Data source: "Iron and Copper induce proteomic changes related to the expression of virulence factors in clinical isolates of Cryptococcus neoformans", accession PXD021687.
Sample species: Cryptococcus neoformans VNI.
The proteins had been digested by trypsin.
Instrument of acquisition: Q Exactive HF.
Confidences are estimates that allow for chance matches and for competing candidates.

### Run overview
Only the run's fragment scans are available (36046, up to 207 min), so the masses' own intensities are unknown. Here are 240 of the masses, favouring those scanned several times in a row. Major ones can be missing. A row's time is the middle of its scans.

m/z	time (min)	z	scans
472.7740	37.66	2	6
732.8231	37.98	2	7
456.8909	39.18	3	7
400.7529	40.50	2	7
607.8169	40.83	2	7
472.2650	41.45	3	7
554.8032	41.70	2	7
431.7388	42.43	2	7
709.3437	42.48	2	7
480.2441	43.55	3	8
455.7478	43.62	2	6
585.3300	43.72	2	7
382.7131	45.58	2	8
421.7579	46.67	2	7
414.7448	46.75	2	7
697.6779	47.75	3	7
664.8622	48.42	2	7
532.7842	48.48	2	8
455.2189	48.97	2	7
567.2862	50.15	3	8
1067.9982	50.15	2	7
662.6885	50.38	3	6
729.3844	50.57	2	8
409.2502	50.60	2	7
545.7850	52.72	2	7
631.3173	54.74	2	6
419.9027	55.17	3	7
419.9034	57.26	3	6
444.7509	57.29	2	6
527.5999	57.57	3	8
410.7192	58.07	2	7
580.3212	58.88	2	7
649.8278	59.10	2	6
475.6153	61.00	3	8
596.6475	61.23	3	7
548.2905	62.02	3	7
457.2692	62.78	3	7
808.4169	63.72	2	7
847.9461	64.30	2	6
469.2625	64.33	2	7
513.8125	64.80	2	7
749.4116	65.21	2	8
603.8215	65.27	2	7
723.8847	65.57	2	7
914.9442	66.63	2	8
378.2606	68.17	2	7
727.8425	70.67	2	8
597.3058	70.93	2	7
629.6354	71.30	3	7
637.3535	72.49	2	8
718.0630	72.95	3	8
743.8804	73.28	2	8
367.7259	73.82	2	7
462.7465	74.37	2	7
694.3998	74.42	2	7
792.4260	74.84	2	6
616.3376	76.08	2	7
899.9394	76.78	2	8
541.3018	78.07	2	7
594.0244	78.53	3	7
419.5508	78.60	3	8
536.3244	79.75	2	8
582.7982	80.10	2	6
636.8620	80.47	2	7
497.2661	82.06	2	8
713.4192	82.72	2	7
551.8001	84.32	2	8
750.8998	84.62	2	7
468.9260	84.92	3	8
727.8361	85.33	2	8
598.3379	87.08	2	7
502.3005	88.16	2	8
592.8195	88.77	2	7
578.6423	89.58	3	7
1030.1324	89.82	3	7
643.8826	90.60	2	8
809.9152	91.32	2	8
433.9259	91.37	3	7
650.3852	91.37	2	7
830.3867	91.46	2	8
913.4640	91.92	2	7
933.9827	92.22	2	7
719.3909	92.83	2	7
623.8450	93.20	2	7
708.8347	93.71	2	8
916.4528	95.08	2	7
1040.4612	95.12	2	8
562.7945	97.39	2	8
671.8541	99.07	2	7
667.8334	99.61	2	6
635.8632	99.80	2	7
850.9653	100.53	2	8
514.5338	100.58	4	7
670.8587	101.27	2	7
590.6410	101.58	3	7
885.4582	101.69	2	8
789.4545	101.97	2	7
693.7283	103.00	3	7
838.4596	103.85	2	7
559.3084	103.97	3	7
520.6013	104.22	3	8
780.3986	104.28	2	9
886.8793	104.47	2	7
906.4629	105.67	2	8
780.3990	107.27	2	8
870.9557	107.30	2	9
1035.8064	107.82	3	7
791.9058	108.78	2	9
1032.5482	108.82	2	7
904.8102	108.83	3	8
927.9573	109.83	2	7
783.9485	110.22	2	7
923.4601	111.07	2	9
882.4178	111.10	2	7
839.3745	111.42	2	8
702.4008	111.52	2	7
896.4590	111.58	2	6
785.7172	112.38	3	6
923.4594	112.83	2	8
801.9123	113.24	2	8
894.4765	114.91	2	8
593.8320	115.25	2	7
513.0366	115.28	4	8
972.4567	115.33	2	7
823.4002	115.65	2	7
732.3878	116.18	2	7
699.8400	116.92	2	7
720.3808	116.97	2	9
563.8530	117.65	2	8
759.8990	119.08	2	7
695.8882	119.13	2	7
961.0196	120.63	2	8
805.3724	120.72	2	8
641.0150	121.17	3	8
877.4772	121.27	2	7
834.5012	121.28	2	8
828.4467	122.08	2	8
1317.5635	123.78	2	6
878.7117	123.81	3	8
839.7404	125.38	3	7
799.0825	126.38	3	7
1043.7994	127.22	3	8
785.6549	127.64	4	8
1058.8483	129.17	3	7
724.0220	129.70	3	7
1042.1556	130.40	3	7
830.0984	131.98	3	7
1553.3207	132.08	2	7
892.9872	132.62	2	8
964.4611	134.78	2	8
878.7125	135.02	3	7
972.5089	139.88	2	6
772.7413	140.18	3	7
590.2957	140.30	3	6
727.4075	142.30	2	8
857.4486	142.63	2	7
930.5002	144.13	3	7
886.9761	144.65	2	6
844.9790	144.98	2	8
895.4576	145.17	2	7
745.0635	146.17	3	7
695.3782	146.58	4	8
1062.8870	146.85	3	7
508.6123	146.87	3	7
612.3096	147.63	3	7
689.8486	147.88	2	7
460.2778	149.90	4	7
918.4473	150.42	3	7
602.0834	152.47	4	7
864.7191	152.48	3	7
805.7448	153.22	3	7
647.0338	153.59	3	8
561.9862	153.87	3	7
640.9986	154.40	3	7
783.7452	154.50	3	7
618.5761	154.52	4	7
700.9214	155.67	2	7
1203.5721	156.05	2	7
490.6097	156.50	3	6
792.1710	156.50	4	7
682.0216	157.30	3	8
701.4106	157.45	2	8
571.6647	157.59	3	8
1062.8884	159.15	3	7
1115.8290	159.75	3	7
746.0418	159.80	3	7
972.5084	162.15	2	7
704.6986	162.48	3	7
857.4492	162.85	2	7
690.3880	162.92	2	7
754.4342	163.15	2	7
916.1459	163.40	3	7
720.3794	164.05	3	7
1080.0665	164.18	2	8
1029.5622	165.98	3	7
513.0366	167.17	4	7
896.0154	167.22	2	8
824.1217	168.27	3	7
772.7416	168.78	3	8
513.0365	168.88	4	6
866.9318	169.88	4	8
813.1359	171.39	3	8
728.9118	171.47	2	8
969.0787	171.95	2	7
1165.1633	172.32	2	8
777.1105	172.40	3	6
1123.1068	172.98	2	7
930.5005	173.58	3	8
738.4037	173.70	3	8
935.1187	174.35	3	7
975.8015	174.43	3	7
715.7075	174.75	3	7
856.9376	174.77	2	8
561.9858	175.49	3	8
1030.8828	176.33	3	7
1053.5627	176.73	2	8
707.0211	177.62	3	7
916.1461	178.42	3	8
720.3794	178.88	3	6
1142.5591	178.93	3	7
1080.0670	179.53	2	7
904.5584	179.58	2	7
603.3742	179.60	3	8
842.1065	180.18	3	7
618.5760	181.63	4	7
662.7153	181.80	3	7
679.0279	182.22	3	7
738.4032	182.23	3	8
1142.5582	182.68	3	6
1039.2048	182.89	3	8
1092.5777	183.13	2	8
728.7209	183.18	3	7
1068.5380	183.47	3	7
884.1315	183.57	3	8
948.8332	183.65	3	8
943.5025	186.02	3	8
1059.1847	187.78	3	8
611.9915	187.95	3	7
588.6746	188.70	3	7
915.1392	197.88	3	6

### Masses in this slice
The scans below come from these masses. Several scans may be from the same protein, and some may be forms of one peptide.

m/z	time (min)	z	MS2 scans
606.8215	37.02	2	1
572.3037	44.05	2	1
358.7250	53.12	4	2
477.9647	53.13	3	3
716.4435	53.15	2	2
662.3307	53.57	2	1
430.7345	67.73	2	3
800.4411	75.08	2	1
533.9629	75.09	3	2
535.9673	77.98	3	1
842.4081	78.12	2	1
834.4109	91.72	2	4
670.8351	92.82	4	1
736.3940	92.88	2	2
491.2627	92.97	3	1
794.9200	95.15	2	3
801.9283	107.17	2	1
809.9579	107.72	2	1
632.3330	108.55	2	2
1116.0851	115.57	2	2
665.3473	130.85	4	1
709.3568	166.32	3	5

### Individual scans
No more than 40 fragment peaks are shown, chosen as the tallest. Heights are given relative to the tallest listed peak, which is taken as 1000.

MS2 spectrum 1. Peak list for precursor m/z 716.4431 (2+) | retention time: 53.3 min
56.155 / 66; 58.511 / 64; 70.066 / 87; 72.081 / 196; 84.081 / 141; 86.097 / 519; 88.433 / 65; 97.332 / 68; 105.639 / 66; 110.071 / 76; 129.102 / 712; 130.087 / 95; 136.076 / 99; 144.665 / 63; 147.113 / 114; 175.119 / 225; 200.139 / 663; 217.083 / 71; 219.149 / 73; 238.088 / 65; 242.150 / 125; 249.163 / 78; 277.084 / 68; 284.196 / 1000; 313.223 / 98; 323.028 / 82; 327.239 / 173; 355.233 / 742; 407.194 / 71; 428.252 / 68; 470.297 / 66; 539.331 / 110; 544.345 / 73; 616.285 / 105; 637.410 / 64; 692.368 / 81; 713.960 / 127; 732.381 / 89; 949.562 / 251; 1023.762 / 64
Top hit: unassigned

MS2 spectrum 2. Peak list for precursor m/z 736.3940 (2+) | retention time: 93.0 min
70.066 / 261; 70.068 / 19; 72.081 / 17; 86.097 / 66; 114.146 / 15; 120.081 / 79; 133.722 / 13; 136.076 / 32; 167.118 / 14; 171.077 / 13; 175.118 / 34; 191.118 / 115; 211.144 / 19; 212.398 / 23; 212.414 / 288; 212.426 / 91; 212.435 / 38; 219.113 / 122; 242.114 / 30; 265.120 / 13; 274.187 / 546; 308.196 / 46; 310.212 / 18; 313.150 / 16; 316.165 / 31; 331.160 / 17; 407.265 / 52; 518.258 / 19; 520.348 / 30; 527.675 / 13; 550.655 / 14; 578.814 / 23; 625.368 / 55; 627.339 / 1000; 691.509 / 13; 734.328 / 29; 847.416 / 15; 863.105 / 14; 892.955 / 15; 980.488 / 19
Top hit: FAPPLVISEEDVR
Confidence: 0.99
Assignments: 70.066 = P immonium; 72.081 = V immonium; 86.097 = L/I immonium; 120.081 = F immonium; 175.118 = y1; 191.118 = a2; 211.144 = PL internal; 219.113 = b2; 274.187 = y2; 308.196 = PPL internal; 310.212 = PLV internal; 316.165 = b3; 407.265 = PPLV internal; 518.258 = y4; 520.348 = PPLVI internal; 578.814 = y10 2+; 625.368 = b6; 627.339 = y11 2+; 734.328 = y6; 847.416 = y7

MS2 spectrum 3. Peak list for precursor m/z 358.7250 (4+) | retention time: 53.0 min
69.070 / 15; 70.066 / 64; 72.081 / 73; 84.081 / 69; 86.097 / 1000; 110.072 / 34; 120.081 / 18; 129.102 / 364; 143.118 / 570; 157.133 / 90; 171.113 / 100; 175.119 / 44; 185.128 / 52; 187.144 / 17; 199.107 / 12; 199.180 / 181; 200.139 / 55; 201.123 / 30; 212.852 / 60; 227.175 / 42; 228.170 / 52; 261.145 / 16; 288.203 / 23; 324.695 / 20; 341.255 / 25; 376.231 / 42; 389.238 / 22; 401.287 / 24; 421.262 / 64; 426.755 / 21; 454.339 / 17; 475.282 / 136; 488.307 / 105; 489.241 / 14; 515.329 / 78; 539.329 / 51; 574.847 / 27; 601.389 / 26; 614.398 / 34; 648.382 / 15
Top hit: GLLAKPTHVNIIR
Confidence: 0.99
Assignments: 70.066 = P immonium; 72.081 = V immonium; 84.081 = K-NH3 immonium; 86.097 = L/I immonium; 110.072 = H immonium; 143.118 = a2; 157.133 = LA-CO internal; 171.113 = b2; 175.119 = y1; 185.128 = LA internal; 199.107 = PT internal; 199.180 = LL-CO internal; 200.139 = AK internal; 227.175 = LL internal; 288.203 = y2; 376.231 = y6 2+; 401.287 = y3; 421.262 = y11 3+; 426.755 = y7 2+; 475.282 = y8 2+; 515.329 = y4; 539.329 = y9 2+; 574.847 = y10 2+; 614.398 = y5

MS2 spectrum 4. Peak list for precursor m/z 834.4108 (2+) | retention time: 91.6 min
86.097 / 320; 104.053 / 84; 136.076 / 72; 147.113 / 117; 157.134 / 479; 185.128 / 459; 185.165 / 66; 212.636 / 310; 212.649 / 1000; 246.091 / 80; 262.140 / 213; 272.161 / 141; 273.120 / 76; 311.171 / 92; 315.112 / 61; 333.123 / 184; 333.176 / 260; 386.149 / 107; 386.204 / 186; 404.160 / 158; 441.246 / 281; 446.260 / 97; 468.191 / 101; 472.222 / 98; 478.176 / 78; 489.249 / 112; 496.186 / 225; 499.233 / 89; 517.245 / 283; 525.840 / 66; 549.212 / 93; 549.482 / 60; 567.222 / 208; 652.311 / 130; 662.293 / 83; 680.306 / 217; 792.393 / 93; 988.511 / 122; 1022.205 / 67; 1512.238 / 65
Top hit: ALSGGMYPVSC(+57.02)VLADK
Confidence: 0.99
Assignments: 86.097 = L/I immonium; 104.053 = M immonium; 136.076 = Y immonium; 147.113 = y1; 157.134 = a2; 185.128 = b2; 246.091 = GGM internal; 262.140 = y2; 272.161 = b3; 311.171 = b4-H2O; 333.123 = SGGM internal; 333.176 = y3; 386.204 = b5; 446.260 = y4; 489.249 = a6; 499.233 = b6-H2O; 517.245 = b6; 652.311 = a7; 662.293 = b7-H2O; 680.306 = b7; 792.393 = y7; 988.511 = y9

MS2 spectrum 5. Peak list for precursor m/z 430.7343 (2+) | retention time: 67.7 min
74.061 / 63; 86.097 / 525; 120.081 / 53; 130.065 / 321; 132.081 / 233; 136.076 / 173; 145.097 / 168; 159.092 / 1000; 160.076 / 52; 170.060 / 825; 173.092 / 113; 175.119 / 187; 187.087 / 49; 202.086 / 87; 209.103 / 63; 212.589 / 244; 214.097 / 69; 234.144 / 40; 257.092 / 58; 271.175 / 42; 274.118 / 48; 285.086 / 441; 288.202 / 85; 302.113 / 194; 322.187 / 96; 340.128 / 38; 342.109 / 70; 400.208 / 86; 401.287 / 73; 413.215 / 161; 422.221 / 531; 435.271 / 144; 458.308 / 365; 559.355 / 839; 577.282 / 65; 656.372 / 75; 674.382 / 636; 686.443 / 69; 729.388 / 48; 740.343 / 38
Top hit: WDTGLIR
Confidence: 0.99
Assignments: 74.061 = T immonium; 86.097 = L/I immonium; 159.092 = W immonium; 175.119 = y1; 271.175 = y2-NH3; 274.118 = a2; 288.202 = y2; 302.113 = b2; 401.287 = y3; 422.221 = prec-NH3 2+; 458.308 = y4; 559.355 = y5; 656.372 = y6-H2O; 674.382 = y6

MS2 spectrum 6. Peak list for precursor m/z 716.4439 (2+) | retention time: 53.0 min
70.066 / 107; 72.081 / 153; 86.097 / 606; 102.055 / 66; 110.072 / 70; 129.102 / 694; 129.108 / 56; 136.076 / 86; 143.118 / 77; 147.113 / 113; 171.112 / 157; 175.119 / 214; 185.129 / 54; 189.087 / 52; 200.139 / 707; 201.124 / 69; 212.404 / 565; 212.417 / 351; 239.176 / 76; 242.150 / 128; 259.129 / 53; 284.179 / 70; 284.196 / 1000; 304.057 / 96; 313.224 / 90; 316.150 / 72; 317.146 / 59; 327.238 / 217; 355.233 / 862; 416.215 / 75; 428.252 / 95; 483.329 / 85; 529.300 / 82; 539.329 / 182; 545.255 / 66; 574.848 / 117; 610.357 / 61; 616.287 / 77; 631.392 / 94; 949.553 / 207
Same neutral mass as scan 3, in a different charge state and at about the same time. Recurring here: scan 3's b2, y1, y9 2+ and y10 2+.
Top hit: GLLAKPTHVNIIR
Confidence: 0.90
Assignments: 70.066 = P immonium; 72.081 = V immonium; 86.097 = L/I immonium; 110.072 = H immonium; 143.118 = a2; 171.112 = b2; 175.119 = y1; 185.129 = LA internal; 200.139 = AK internal; 284.196 = b3; 313.224 = LAK internal; 327.238 = a4; 355.233 = b4; 483.329 = b5; 539.329 = y9 2+; 574.848 = y10 2+; 631.392 = y11 2+; 949.553 = y8

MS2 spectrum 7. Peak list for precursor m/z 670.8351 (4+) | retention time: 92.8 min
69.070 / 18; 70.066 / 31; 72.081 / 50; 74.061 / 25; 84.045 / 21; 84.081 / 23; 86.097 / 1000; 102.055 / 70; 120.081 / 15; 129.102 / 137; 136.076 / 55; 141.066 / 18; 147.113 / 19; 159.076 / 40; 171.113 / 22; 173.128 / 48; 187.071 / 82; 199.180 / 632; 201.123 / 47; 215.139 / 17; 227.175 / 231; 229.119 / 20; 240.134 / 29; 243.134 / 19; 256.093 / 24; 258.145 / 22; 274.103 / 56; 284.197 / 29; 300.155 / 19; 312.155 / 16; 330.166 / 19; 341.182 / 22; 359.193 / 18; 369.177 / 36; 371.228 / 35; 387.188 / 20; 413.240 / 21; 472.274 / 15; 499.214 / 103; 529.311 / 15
Top hit: IIGESLEELDTIEKIPGDEGEEHK
Confidence: 0.60
Assignments: 70.066 = P immonium; 74.061 = y1 2+; 84.045 = E-H2O immonium; 84.081 = K-NH3 immonium; 86.097 = L/I immonium; 102.055 = E immonium; 129.102 = y1-H2O; 147.113 = y1; 159.076 = GE-CO internal; 171.113 = IG internal; 173.128 = SL-CO internal; 187.071 = GE internal; 199.180 = a2; 201.123 = SL internal; 215.139 = TI internal; 227.175 = b2; 229.119 = LD internal; 240.134 = EK-H2O internal; 243.134 = LE internal; 256.093 = GES-H2O internal; 258.145 = EK internal; 274.103 = GES internal; 284.197 = b3; 300.155 = IGE internal; 312.155 = ESL-H2O internal; 330.166 = ESL internal; 371.228 = IEK internal; 387.188 = IGES internal; 413.240 = b4; 472.274 = TIEK internal; 499.214 = y9 2+

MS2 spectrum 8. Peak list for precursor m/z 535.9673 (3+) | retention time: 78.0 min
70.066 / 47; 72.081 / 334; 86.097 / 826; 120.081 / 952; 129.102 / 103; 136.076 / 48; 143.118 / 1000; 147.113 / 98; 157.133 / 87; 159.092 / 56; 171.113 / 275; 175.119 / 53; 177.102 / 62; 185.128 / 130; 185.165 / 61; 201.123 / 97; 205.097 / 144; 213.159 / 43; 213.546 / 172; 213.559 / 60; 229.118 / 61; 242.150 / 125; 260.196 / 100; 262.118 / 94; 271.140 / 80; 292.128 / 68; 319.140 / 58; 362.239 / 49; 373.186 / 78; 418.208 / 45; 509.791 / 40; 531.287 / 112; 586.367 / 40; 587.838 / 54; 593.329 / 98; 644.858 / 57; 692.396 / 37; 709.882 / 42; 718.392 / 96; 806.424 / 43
Top hit: GLFNGVVIDETVSKK
Confidence: 0.99
Assignments: 72.081 = V immonium; 86.097 = L/I immonium; 120.081 = F immonium; 129.102 = y1-H2O; 143.118 = a2; 147.113 = y1; 171.113 = b2; 185.165 = VI-CO internal; 201.123 = TV internal; 213.159 = VI internal; 229.118 = ID internal; 262.118 = FN internal; 271.140 = NGV internal; 319.140 = FNG internal; 362.239 = y3; 418.208 = FNGV internal; 509.791 = y9 2+; 587.838 = y11 2+; 644.858 = y12 2+; 709.882 = y13-NH3 2+; 718.392 = y13 2+; 806.424 = y7

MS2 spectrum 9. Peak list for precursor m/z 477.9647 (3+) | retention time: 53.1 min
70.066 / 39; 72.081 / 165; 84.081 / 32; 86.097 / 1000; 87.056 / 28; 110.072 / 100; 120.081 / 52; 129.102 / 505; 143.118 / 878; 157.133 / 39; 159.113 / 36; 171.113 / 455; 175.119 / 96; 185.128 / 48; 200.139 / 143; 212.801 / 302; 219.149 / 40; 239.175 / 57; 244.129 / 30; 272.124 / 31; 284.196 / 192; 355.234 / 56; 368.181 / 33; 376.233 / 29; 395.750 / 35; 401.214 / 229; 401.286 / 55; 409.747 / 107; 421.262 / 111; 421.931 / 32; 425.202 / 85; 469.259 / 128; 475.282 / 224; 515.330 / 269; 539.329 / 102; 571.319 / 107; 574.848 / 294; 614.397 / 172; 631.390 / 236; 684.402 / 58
The same neutral mass as scan 6, in a different charge state and at about the same time. The peaks in common include scan 6's b2, b3, b4, y1, y9 2+, y10 2+ and y11 2+.
Top hit: GLLAKPTHVNIIR
Confidence: 0.99
Assignments: 70.066 = P immonium; 72.081 = V immonium; 84.081 = K-NH3 immonium; 86.097 = L/I immonium; 87.056 = N immonium; 110.072 = H immonium; 143.118 = a2; 157.133 = LA-CO internal; 171.113 = b2; 175.119 = y1; 185.128 = LA internal; 200.139 = AK internal; 284.196 = b3; 355.234 = b4; 376.233 = y6 2+; 401.286 = y3; 409.747 = b8 2+; 421.262 = y11 3+; 475.282 = y8 2+; 515.330 = y4; 539.329 = y9 2+; 574.848 = y10 2+; 614.397 = y5; 631.390 = y11 2+

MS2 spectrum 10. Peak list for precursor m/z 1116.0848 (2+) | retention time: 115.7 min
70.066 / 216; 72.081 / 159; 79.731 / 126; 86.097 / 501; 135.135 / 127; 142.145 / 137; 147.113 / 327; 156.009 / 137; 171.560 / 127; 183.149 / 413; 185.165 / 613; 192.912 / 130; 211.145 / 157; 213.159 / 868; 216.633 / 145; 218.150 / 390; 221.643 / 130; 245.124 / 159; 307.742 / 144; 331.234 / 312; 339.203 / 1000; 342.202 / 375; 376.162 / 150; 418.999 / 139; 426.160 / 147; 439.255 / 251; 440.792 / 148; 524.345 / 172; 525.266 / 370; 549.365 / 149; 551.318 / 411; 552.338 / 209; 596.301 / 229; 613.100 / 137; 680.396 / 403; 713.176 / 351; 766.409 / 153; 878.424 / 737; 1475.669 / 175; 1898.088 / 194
Top hit: LVEPIQGEAGIFVPDDGYLAK
Confidence: 0.99
Assignments: 70.066 = P immonium; 72.081 = V immonium; 86.097 = L/I immonium; 147.113 = y1; 183.149 = PI-CO internal; 185.165 = a2; 211.145 = PI internal; 213.159 = b2; 218.150 = y2; 331.234 = y3; 339.203 = PIQ internal; 342.202 = b3; 439.255 = b4; 524.345 = a5; 525.266 = PIQGE internal; 551.318 = y5; 552.338 = b5; 596.301 = PIQGEA internal; 680.396 = b6; 878.424 = y8

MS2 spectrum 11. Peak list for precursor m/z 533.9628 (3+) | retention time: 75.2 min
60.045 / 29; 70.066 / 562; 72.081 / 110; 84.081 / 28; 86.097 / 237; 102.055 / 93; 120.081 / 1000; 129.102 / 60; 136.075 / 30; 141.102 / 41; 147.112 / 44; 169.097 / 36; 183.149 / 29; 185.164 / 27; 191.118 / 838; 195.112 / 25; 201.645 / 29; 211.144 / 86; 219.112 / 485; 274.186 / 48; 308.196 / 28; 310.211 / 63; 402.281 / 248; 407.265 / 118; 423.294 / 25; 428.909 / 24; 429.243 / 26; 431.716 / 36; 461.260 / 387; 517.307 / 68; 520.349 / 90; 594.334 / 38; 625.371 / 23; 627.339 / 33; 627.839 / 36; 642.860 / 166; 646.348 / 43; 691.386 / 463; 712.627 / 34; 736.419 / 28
Relative to scan 2, this peptide measures about 128.09 Da heavier. Shared peaks include that scan's b2 and b6. Shifted by that mass, divided by the ion's charge: that scan's y2 to 402.281 (y3 here), y4 to 646.348 (y5 here), y10 2+ to 642.860 (y11 2+ here), y11 2+ to 691.386 (y12 2+ here).
Top hit: FAPPLVISEEDVRK
Confidence: 0.99
Assignments: 60.045 = S immonium; 70.066 = P immonium; 72.081 = V immonium; 84.081 = K-NH3 immonium; 86.097 = L/I immonium; 102.055 = E immonium; 120.081 = F immonium; 129.102 = y1-H2O; 141.102 = AP-CO internal; 147.112 = y1; 169.097 = AP internal; 183.149 = PL-CO internal; 191.118 = a2; 195.112 = PP internal; 201.645 = y3 2+; 211.144 = PL internal; 219.112 = b2; 308.196 = PPL internal; 310.211 = PLV internal; 402.281 = y3; 407.265 = PPLV internal; 423.294 = PLVI internal; 428.909 = y11 3+; 429.243 = y11 3+ 13C; 431.716 = y7 2+; 461.260 = y12 3+; 517.307 = y4; 520.349 = PPLVI internal; 594.334 = y10 2+; 625.371 = b6; 642.860 = y11 2+; 646.348 = y5; 691.386 = y12 2+

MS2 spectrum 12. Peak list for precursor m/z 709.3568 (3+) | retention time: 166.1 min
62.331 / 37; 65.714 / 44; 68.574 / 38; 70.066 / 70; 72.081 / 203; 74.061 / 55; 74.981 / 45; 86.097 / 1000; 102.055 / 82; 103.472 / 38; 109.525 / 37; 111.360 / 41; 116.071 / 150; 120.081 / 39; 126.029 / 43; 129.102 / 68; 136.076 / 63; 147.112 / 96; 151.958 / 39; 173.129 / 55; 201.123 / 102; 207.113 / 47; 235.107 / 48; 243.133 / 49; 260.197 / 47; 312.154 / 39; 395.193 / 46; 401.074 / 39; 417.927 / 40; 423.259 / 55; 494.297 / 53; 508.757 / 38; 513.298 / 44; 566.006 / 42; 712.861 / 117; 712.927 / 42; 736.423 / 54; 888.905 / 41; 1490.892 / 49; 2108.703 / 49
Top hit: no peptide assigned

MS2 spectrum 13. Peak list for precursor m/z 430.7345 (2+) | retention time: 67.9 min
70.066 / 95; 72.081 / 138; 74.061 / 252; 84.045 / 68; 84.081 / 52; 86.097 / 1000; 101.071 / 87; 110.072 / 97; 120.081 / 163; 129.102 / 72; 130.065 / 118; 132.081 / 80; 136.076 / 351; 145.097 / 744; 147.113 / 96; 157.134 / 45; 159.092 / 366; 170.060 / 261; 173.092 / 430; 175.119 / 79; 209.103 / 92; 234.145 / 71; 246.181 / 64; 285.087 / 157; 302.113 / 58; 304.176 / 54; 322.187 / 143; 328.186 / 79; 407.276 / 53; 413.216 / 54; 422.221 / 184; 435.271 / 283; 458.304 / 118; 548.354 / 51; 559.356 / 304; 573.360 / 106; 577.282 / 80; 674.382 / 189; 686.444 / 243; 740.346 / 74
The same precursor as scan 5 and at about the same time. The peaks in common include scan 5's b2, y1, y4, y5 and y6.
Top hit: WDTGLIR
Confidence: 0.99
Assignments: 74.061 = T immonium; 86.097 = L/I immonium; 159.092 = W immonium; 175.119 = y1; 302.113 = b2; 422.221 = prec-NH3 2+; 458.304 = y4; 559.356 = y5; 674.382 = y6

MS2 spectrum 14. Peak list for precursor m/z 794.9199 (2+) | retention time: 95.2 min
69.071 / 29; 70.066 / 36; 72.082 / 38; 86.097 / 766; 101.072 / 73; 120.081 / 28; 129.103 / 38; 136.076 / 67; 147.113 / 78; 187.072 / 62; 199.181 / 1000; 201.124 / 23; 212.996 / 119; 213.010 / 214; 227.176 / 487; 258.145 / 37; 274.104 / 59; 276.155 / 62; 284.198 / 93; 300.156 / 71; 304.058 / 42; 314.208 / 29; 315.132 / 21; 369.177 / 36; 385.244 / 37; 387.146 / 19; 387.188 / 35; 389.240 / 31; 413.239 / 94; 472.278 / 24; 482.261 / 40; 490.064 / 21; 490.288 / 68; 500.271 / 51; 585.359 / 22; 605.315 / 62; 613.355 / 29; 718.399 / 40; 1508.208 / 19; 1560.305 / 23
Top hit: IIGESLEELDTIEK
Confidence: 0.99
Assignments: 86.097 = L/I immonium; 129.103 = y1-H2O; 147.113 = y1; 187.072 = GE internal; 199.181 = a2; 201.124 = SL internal; 227.176 = b2; 258.145 = y2-H2O; 274.104 = GES internal; 276.155 = y2; 284.198 = b3; 300.156 = IGE internal; 385.244 = a4; 387.188 = IGES internal; 389.240 = y3; 413.239 = b4; 472.278 = y4-H2O; 482.261 = b5-H2O; 490.288 = y4; 500.271 = b5; 585.359 = a6; 605.315 = y5; 613.355 = b6; 718.399 = y6

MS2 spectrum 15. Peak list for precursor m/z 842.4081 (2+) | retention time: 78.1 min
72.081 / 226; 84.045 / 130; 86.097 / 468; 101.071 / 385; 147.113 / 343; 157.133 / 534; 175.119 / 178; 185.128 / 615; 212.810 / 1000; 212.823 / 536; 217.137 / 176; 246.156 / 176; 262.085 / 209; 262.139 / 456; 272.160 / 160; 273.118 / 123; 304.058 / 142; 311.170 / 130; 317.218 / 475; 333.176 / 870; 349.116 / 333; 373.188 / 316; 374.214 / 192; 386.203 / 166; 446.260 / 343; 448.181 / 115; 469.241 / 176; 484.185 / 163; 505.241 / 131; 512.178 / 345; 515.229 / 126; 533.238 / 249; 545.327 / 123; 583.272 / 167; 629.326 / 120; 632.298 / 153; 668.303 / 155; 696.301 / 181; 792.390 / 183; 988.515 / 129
Against scan 4, this peptide measures about 15.99 Da heavier. The peaks in common include scan 4's b3, b5, y1, y2, y3, y4, y7 and y9. Shifted by that mass: scan 4's b6 to 533.238, b7 to 696.301.
Top hit: ALSGGM(+15.99)YPVSC(+57.02)VLADK
Confidence: 0.99
Assignments: 72.081 = V immonium; 86.097 = L/I immonium; 147.113 = y1; 157.133 = a2; 185.128 = b2; 262.085 = GGM(+15.99) internal; 262.139 = y2; 272.160 = b3; 311.170 = b4-H2O; 333.176 = y3; 349.116 = SGGM(+15.99) internal; 373.188 = C(+57.02)VL internal; 386.203 = b5; 446.260 = y4; 469.241 = b6-CH4SO; 505.241 = a6; 515.229 = b6-H2O; 533.238 = b6; 545.327 = y5; 632.298 = b7-CH4SO; 668.303 = a7; 696.301 = b7; 792.390 = y7; 988.515 = y9

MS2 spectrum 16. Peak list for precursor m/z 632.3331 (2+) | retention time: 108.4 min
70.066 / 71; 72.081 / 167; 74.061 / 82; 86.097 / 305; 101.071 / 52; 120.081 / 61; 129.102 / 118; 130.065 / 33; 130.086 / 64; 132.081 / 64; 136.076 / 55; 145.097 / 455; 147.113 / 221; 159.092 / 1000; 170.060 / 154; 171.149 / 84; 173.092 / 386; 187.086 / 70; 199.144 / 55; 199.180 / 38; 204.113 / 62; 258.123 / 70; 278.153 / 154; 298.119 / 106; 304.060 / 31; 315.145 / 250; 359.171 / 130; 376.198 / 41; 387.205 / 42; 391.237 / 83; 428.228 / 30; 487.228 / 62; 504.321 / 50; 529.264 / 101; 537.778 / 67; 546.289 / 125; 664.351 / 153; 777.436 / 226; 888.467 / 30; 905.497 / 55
Top hit: TAWQLC(+57.02)LLMK
Confidence: 0.99
Assignments: 74.061 = a1; 86.097 = L/I immonium; 101.071 = Q immonium; 129.102 = y1-H2O; 130.086 = y1-NH3; 145.097 = a2; 147.113 = y1; 159.092 = W immonium; 173.092 = b2; 258.123 = AW internal; 278.153 = y2; 315.145 = WQ internal; 359.171 = b3; 387.205 = LC(+57.02)L internal; 391.237 = y3; 428.228 = WQL internal; 487.228 = b4; 504.321 = y4; 537.778 = y8-NH3 2+; 546.289 = y8 2+; 664.351 = y5; 777.436 = y6; 888.467 = y7-NH3; 905.497 = y7

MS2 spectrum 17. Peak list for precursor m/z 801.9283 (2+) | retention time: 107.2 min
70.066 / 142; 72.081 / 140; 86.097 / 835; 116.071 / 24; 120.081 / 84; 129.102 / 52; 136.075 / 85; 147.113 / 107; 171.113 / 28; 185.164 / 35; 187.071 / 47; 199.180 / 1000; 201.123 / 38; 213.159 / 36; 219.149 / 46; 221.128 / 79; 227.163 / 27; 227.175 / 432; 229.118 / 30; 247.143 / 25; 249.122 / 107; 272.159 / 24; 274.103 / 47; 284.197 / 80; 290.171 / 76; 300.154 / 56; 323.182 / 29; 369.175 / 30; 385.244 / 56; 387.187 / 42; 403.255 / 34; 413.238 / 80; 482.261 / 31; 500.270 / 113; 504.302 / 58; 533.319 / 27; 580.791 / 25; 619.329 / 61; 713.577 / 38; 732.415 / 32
Against scan 14, the neutral mass is about 14.02 Da heavier. Recurring here: scan 14's b2, b3, b4, b5 and y1. Shifted by that mass: scan 14's y2 to 290.171, y3 to 403.255, y4 to 504.302, y5 to 619.329, y6 to 732.415.
Top hit: IIGESLEELDTIE(+14.02)K
Confidence: 0.90
Assignments: 86.097 = L/I immonium; 129.102 = y1-H2O; 147.113 = y1; 171.113 = IG internal; 187.071 = GE internal; 199.180 = a2; 201.123 = SL internal; 227.175 = b2; 229.118 = LD internal; 272.159 = y2-H2O; 274.103 = GES internal; 284.197 = b3; 290.171 = y2; 300.154 = IGE internal; 385.244 = y3-H2O; 387.187 = IGES internal; 403.255 = y3; 413.238 = b4; 482.261 = b5-H2O; 500.270 = b5; 504.302 = y4; 619.329 = y5; 732.415 = y6

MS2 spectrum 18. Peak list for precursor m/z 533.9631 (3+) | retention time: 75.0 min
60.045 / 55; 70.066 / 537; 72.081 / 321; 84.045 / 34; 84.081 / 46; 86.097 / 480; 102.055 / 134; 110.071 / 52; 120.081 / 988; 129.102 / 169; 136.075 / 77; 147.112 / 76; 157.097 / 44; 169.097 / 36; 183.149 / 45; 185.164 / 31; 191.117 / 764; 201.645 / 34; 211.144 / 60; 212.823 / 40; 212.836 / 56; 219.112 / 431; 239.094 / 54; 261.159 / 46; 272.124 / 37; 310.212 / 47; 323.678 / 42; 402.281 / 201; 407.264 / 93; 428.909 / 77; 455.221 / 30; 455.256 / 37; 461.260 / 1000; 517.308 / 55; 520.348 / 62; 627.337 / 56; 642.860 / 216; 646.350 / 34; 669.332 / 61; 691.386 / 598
The same precursor as scan 11 and at about the same time. Recurring here: scan 11's y3, y3 2+, y4, y5, y11 2+, y11 3+, y12 2+ and y12 3+.
Top hit: FAPPLVISEEDVRK
Confidence: 0.90
Assignments: 60.045 = S immonium; 70.066 = P immonium; 72.081 = V immonium; 84.045 = E-H2O immonium; 84.081 = K-NH3 immonium; 86.097 = L/I immonium; 102.055 = E immonium; 120.081 = F immonium; 129.102 = y1-H2O; 147.112 = y1; 169.097 = AP internal; 183.149 = PL-CO internal; 191.117 = a2; 201.645 = y3 2+; 211.144 = PL internal; 219.112 = b2; 310.212 = PLV internal; 323.678 = y5 2+; 402.281 = y3; 407.264 = PPLV internal; 428.909 = y11 3+; 461.260 = y12 3+; 517.308 = y4; 520.348 = PPLVI internal; 642.860 = y11 2+; 646.350 = y5; 691.386 = y12 2+

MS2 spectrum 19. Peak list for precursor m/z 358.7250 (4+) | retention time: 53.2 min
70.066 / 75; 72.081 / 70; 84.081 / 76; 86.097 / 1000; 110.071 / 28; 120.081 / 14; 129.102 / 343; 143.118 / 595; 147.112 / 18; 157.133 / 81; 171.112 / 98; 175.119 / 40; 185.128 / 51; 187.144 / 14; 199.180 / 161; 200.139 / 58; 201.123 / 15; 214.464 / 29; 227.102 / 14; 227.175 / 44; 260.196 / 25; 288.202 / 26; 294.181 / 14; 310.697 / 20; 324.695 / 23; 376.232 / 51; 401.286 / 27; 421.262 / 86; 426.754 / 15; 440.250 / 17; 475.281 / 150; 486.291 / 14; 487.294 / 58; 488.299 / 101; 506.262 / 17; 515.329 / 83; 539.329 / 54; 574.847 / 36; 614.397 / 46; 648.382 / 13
Same precursor as scan 3 and at about the same time. The peaks in common include scan 3's y4, y5, y6 2+, y7 2+, y8 2+, y9 2+, y10 2+ and y11 3+.
Top hit: GLLAKPTHVNIIR
Confidence: 0.99
Assignments: 70.066 = P immonium; 72.081 = V immonium; 84.081 = K-NH3 immonium; 86.097 = L/I immonium; 110.071 = H immonium; 143.118 = a2; 157.133 = LA-CO internal; 171.112 = b2; 175.119 = y1; 185.128 = LA internal; 199.180 = LL-CO internal; 200.139 = AK internal; 227.175 = LL internal; 288.202 = y2; 376.232 = y6 2+; 401.286 = y3; 421.262 = y11 3+; 426.754 = y7 2+; 475.281 = y8 2+; 515.329 = y4; 539.329 = y9 2+; 574.847 = y10 2+; 614.397 = y5

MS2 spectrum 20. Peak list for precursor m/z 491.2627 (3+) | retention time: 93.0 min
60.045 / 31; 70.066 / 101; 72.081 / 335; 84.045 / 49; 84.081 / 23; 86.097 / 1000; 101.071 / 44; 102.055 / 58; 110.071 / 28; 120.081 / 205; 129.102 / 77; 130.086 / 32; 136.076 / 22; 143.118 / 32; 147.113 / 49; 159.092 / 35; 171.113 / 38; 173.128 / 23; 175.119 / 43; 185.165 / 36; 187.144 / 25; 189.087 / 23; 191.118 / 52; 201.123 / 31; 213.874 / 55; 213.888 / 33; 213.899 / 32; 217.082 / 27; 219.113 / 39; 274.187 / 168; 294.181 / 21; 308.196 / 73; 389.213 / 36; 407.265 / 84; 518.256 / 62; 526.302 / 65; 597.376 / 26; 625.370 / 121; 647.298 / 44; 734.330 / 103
The same neutral mass as scan 2, at another charge and at about the same time. Shared peaks include scan 2's b2, b6, y1, y2, y4 and y6.
Top hit: FAPPLVISEEDVR
Confidence: 0.99
Assignments: 60.045 = S immonium; 70.066 = P immonium; 72.081 = V immonium; 84.045 = E-H2O immonium; 86.097 = L/I immonium; 102.055 = E immonium; 120.081 = F immonium; 173.128 = IS-CO internal; 175.119 = y1; 189.087 = SE-CO internal; 191.118 = a2; 201.123 = IS internal; 217.082 = SE internal; 219.113 = b2; 274.187 = y2; 308.196 = PPL internal; 389.213 = y3; 407.265 = PPLV internal; 518.256 = y4; 526.302 = b5; 597.376 = a6; 625.370 = b6; 647.298 = y5; 734.330 = y6

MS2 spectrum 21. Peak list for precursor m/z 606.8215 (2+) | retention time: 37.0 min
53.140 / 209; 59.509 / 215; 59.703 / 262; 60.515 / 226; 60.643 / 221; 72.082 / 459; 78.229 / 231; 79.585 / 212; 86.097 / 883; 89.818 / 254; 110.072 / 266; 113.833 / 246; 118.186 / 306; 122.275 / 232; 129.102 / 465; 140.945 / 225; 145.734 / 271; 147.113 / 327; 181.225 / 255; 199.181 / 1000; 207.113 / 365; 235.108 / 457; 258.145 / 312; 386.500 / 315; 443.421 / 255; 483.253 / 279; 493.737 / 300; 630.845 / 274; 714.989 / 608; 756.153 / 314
Top hit: no peptide assigned

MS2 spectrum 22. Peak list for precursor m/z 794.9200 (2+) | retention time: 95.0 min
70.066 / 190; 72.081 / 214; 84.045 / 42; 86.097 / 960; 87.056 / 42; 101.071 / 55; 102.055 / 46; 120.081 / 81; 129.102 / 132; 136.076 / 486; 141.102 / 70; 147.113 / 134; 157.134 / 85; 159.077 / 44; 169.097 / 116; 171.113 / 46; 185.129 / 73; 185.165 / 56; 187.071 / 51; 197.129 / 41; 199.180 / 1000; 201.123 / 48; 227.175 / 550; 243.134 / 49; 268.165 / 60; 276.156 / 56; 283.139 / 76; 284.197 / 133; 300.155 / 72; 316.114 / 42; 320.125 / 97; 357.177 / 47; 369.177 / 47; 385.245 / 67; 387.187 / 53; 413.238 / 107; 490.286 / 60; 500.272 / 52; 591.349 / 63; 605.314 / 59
The same precursor as scan 14 and at about the same time. Shared peaks include scan 14's b2, b3, b4, b5, y1, y2, y4 and y5.
Top hit: IIGESLEELDTIEK
Confidence: 0.99
Assignments: 84.045 = E-H2O immonium; 86.097 = L/I immonium; 102.055 = E immonium; 129.102 = y1-H2O; 147.113 = y1; 159.077 = GE-CO internal; 171.113 = IG internal; 187.071 = GE internal; 199.180 = a2; 201.123 = SL internal; 227.175 = b2; 243.134 = LE internal; 276.156 = y2; 284.197 = b3; 300.155 = IGE internal; 385.245 = a4; 387.187 = IGES internal; 413.238 = b4; 490.286 = y4; 500.272 = b5; 605.314 = y5

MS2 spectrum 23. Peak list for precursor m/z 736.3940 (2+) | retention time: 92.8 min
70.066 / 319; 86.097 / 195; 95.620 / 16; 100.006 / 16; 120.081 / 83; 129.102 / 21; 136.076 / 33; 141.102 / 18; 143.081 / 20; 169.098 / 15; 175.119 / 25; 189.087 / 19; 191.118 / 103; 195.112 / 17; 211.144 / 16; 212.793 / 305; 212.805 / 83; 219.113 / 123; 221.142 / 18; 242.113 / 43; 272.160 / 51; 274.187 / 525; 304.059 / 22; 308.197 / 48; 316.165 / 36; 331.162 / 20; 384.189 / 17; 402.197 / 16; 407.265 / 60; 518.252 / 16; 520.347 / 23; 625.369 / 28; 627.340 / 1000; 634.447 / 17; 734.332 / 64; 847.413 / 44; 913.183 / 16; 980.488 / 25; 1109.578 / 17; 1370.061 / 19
The same precursor as scan 2 and at about the same time. The peaks in common include scan 2's b3, b6, y1, y2, y4, y6, y7 and y11 2+.
Top hit: FAPPLVISEEDVR
Confidence: 0.99
Assignments: 70.066 = P immonium; 86.097 = L/I immonium; 120.081 = F immonium; 141.102 = AP-CO internal; 169.098 = AP internal; 175.119 = y1; 191.118 = a2; 195.112 = PP internal; 211.144 = PL internal; 219.113 = b2; 274.187 = y2; 308.197 = PPL internal; 316.165 = b3; 407.265 = PPLV internal; 518.252 = y4; 520.347 = PPLVI internal; 625.369 = b6; 627.340 = y11 2+; 734.332 = y6; 847.413 = y7

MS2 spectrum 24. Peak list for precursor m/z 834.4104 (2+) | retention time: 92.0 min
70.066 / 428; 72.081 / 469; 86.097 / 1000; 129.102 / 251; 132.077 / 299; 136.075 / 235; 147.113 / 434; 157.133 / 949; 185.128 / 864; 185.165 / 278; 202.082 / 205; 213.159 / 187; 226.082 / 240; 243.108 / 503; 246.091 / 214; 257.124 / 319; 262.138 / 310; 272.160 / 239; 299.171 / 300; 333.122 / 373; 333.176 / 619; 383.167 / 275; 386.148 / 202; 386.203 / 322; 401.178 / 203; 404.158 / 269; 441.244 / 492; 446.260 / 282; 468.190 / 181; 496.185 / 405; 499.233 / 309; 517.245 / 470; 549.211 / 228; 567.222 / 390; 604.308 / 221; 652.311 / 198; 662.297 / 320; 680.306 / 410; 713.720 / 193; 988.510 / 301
Same precursor as scan 4 and at about the same time. The peaks in common include that scan's b5, b6, b7, y1, y2, y3, y4 and y9.
Top hit: ALSGGMYPVSC(+57.02)VLADK
Confidence: 0.99
Assignments: 70.066 = P immonium; 72.081 = V immonium; 86.097 = L/I immonium; 129.102 = y1-H2O; 136.075 = Y immonium; 147.113 = y1; 157.133 = a2; 185.128 = b2; 185.165 = VL-CO internal; 202.082 = SGG internal; 213.159 = VL internal; 246.091 = GGM internal; 262.138 = y2; 272.160 = b3; 333.122 = SGGM internal; 333.176 = y3; 386.203 = b5; 446.260 = y4; 499.233 = b6-H2O; 517.245 = b6; 652.311 = a7; 662.297 = b7-H2O; 680.306 = b7; 988.510 = y9

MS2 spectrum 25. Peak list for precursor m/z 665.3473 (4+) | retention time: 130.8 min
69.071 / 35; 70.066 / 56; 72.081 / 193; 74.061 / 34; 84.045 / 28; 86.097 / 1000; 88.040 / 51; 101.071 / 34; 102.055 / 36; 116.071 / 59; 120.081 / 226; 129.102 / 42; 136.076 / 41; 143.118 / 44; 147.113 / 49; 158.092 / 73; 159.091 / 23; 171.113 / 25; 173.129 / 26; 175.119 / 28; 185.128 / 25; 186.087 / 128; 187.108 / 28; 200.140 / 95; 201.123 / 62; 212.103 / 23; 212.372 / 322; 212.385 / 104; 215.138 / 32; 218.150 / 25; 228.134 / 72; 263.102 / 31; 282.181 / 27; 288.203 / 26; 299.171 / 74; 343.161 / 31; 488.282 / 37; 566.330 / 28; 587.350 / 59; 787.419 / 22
Top hit: unassigned

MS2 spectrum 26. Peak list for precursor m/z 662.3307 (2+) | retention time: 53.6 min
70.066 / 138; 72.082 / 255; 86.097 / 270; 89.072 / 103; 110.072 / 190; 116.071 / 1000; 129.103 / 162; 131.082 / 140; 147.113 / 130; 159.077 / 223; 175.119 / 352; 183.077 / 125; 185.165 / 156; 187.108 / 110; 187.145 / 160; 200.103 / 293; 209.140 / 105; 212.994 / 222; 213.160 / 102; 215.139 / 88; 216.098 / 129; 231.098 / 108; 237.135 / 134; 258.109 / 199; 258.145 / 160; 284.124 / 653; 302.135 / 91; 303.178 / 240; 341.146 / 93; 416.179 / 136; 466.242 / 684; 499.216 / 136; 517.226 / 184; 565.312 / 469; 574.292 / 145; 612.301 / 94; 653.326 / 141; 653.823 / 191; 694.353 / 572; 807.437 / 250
Top hit: SVGGDTLYEAVGR
Confidence: 0.90
Assignments: 72.082 = V immonium; 86.097 = L/I immonium; 175.119 = y1; 187.108 = b2; 416.179 = b5; 499.216 = b6-H2O; 517.226 = b6; 612.301 = b7-H2O; 653.326 = prec-H2O 2+; 653.823 = prec-NH3 2+; 694.353 = y6; 807.437 = y7

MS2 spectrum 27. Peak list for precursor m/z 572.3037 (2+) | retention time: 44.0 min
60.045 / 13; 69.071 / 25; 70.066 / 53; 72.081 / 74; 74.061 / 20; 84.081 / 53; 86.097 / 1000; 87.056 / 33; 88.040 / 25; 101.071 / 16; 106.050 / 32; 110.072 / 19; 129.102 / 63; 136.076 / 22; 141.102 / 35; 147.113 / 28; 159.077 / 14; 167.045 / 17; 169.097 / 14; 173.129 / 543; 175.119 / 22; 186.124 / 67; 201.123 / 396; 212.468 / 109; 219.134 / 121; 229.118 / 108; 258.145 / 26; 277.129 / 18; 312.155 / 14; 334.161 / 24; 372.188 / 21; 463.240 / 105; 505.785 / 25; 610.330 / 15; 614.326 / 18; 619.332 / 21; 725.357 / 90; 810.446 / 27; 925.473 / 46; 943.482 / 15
Top hit: no reliable match

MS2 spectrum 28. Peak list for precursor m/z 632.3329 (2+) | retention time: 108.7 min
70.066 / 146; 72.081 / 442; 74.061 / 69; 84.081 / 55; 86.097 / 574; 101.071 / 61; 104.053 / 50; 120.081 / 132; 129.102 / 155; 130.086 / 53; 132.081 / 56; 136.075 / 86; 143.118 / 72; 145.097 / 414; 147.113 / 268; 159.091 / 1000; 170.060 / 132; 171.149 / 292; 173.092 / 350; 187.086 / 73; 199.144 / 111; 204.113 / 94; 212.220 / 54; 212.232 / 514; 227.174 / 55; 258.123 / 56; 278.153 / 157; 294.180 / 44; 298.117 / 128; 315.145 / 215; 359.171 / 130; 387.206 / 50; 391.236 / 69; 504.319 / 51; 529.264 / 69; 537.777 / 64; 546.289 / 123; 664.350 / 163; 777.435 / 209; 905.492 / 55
Same precursor as scan 16 and at about the same time. Shared peaks include scan 16's y1, y2, y3, y4, y5, y6, y7 and y8 2+.
Top hit: TAWQLC(+57.02)LLMK
Confidence: 0.99
Assignments: 74.061 = a1; 84.081 = K-NH3 immonium; 86.097 = L/I immonium; 101.071 = Q immonium; 104.053 = M immonium; 129.102 = y1-H2O; 130.086 = y1-NH3; 145.097 = a2; 147.113 = y1; 159.091 = W immonium; 173.092 = b2; 227.174 = LL internal; 258.123 = AW internal; 278.153 = y2; 315.145 = WQ internal; 359.171 = b3; 387.206 = LC(+57.02)L internal; 391.236 = y3; 504.319 = y4; 537.777 = y8-NH3 2+; 546.289 = y8 2+; 664.350 = y5; 777.435 = y6; 905.492 = y7

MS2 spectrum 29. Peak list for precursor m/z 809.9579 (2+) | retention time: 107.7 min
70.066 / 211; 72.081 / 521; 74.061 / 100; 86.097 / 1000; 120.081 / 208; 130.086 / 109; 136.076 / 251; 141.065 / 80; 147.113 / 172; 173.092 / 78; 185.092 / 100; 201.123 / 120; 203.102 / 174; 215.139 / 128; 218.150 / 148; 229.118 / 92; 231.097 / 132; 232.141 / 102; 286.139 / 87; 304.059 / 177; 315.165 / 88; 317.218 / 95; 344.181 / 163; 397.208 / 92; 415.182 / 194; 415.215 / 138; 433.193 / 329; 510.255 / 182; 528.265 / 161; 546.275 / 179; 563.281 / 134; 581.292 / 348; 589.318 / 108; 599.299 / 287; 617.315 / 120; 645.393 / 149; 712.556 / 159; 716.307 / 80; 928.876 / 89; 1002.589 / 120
Top hit: TTTELAPFLGGTLVAK
Confidence: 0.99
Assignments: 70.066 = P immonium; 72.081 = V immonium; 74.061 = a1; 86.097 = L/I immonium; 120.081 = F immonium; 130.086 = y1-NH3; 147.113 = y1; 185.092 = b2-H2O; 201.123 = y2-NH3; 203.102 = b2; 215.139 = TL internal; 218.150 = y2; 231.097 = TE internal; 286.139 = b3-H2O; 317.218 = y3; 344.181 = TEL internal; 415.182 = b4-H2O; 415.215 = TELA internal; 433.193 = b4; 528.265 = b5-H2O; 546.275 = b5; 589.318 = a6; 599.299 = b6-H2O; 617.315 = b6; 645.393 = y7; 1002.589 = y10

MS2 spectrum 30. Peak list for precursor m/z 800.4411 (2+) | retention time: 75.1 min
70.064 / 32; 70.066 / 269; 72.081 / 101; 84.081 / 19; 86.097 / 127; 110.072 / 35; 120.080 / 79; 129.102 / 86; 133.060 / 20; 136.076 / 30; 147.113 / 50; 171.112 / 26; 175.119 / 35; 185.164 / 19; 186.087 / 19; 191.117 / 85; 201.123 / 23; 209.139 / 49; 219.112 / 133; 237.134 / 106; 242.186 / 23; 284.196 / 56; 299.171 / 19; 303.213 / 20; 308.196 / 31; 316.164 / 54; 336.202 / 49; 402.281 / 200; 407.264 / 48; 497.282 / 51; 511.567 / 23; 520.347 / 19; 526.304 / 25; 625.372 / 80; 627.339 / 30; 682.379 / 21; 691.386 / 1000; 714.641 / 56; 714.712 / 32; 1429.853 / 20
The same neutral mass as scan 18, at another charge and at about the same time. Shared peaks include scan 18's b2, y1, y3 and y12 2+.
Top hit: FAPPLVISEEDVRK
Confidence: 0.99
Assignments: 70.066 = P immonium; 72.081 = V immonium; 84.081 = K-NH3 immonium; 86.097 = L/I immonium; 120.080 = F immonium; 129.102 = y1-H2O; 147.113 = y1; 191.117 = a2; 201.123 = IS internal; 219.112 = b2; 303.213 = y2; 308.196 = PPL internal; 316.164 = b3; 402.281 = y3; 407.264 = PPLV internal; 520.347 = PPLVI internal; 526.304 = b5; 625.372 = b6; 682.379 = y12-H2O 2+; 691.386 = y12 2+

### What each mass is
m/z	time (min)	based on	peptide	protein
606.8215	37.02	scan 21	unknown	-
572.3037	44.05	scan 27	unknown	-
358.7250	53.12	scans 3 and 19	GLLAKPTHVNIIR	Ornithine aminotransferase (J9VP99)
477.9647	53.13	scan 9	GLLAKPTHVNIIR	Ornithine aminotransferase (J9VP99)
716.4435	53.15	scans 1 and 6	GLLAKPTHVNIIR	Ornithine aminotransferase (J9VP99)
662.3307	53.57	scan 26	SVGGDTLYEAVGR	RNA polymerase II transcription factor (J9VZK0)
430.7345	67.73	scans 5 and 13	WDTGLIR	Ornithine aminotransferase (J9VP99)
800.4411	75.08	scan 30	FAPPLVISEEDVRK	Ornithine aminotransferase (J9VP99)
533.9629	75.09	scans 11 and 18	FAPPLVISEEDVRK	Ornithine aminotransferase (J9VP99)
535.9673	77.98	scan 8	GLFNGVVIDETVSKK	Ornithine aminotransferase (J9VP99)
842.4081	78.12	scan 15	ALSGGM(+15.99)YPVSC(+57.02)VLADK	Ornithine aminotransferase (J9VP99)
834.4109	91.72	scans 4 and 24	ALSGGMYPVSC(+57.02)VLADK	Ornithine aminotransferase (J9VP99)
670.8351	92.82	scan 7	IIGESLEELDTIEKIPGDEGEEHK (uncertain)	Ornithine aminotransferase (J9VP99), if the peptide is right
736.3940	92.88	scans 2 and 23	FAPPLVISEEDVR	Ornithine aminotransferase (J9VP99)
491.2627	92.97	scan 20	FAPPLVISEEDVR	Ornithine aminotransferase (J9VP99)
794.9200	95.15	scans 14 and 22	IIGESLEELDTIEK	Ornithine aminotransferase (J9VP99)
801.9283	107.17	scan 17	IIGESLEELDTIE(+14.02)K	Ornithine aminotransferase (J9VP99)
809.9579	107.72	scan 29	TTTELAPFLGGTLVAK	RNA polymerase II transcription factor (J9VZK0)
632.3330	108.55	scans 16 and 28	TAWQLC(+57.02)LLMK	Ornithine aminotransferase (J9VP99)
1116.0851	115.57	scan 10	LVEPIQGEAGIFVPDDGYLAK	Ornithine aminotransferase (J9VP99)
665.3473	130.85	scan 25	unknown	-
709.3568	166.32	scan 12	unknown	-

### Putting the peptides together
- Scans 2, 3, 4, 5, 6, 8, 9, 10, 11, 13, 14, 15, 16, 17, 18, 19, 20, 22, 23, 24, 28 and 30: 9 peptides of Ornithine aminotransferase (CNAG_05134, J9VP99). These scans cover residues 188-194, 216-236, 281-296, 363-377, 380-389, 392-418 and 422-435 of its 452 residues. Scan 7 may belong here too.
- Scans 26 and 29: 2 peptides of RNA polymerase II transcription factor (CNAG_04460, J9VZK0). These scans cover residues 380-392 and 465-480 of its 513 residues.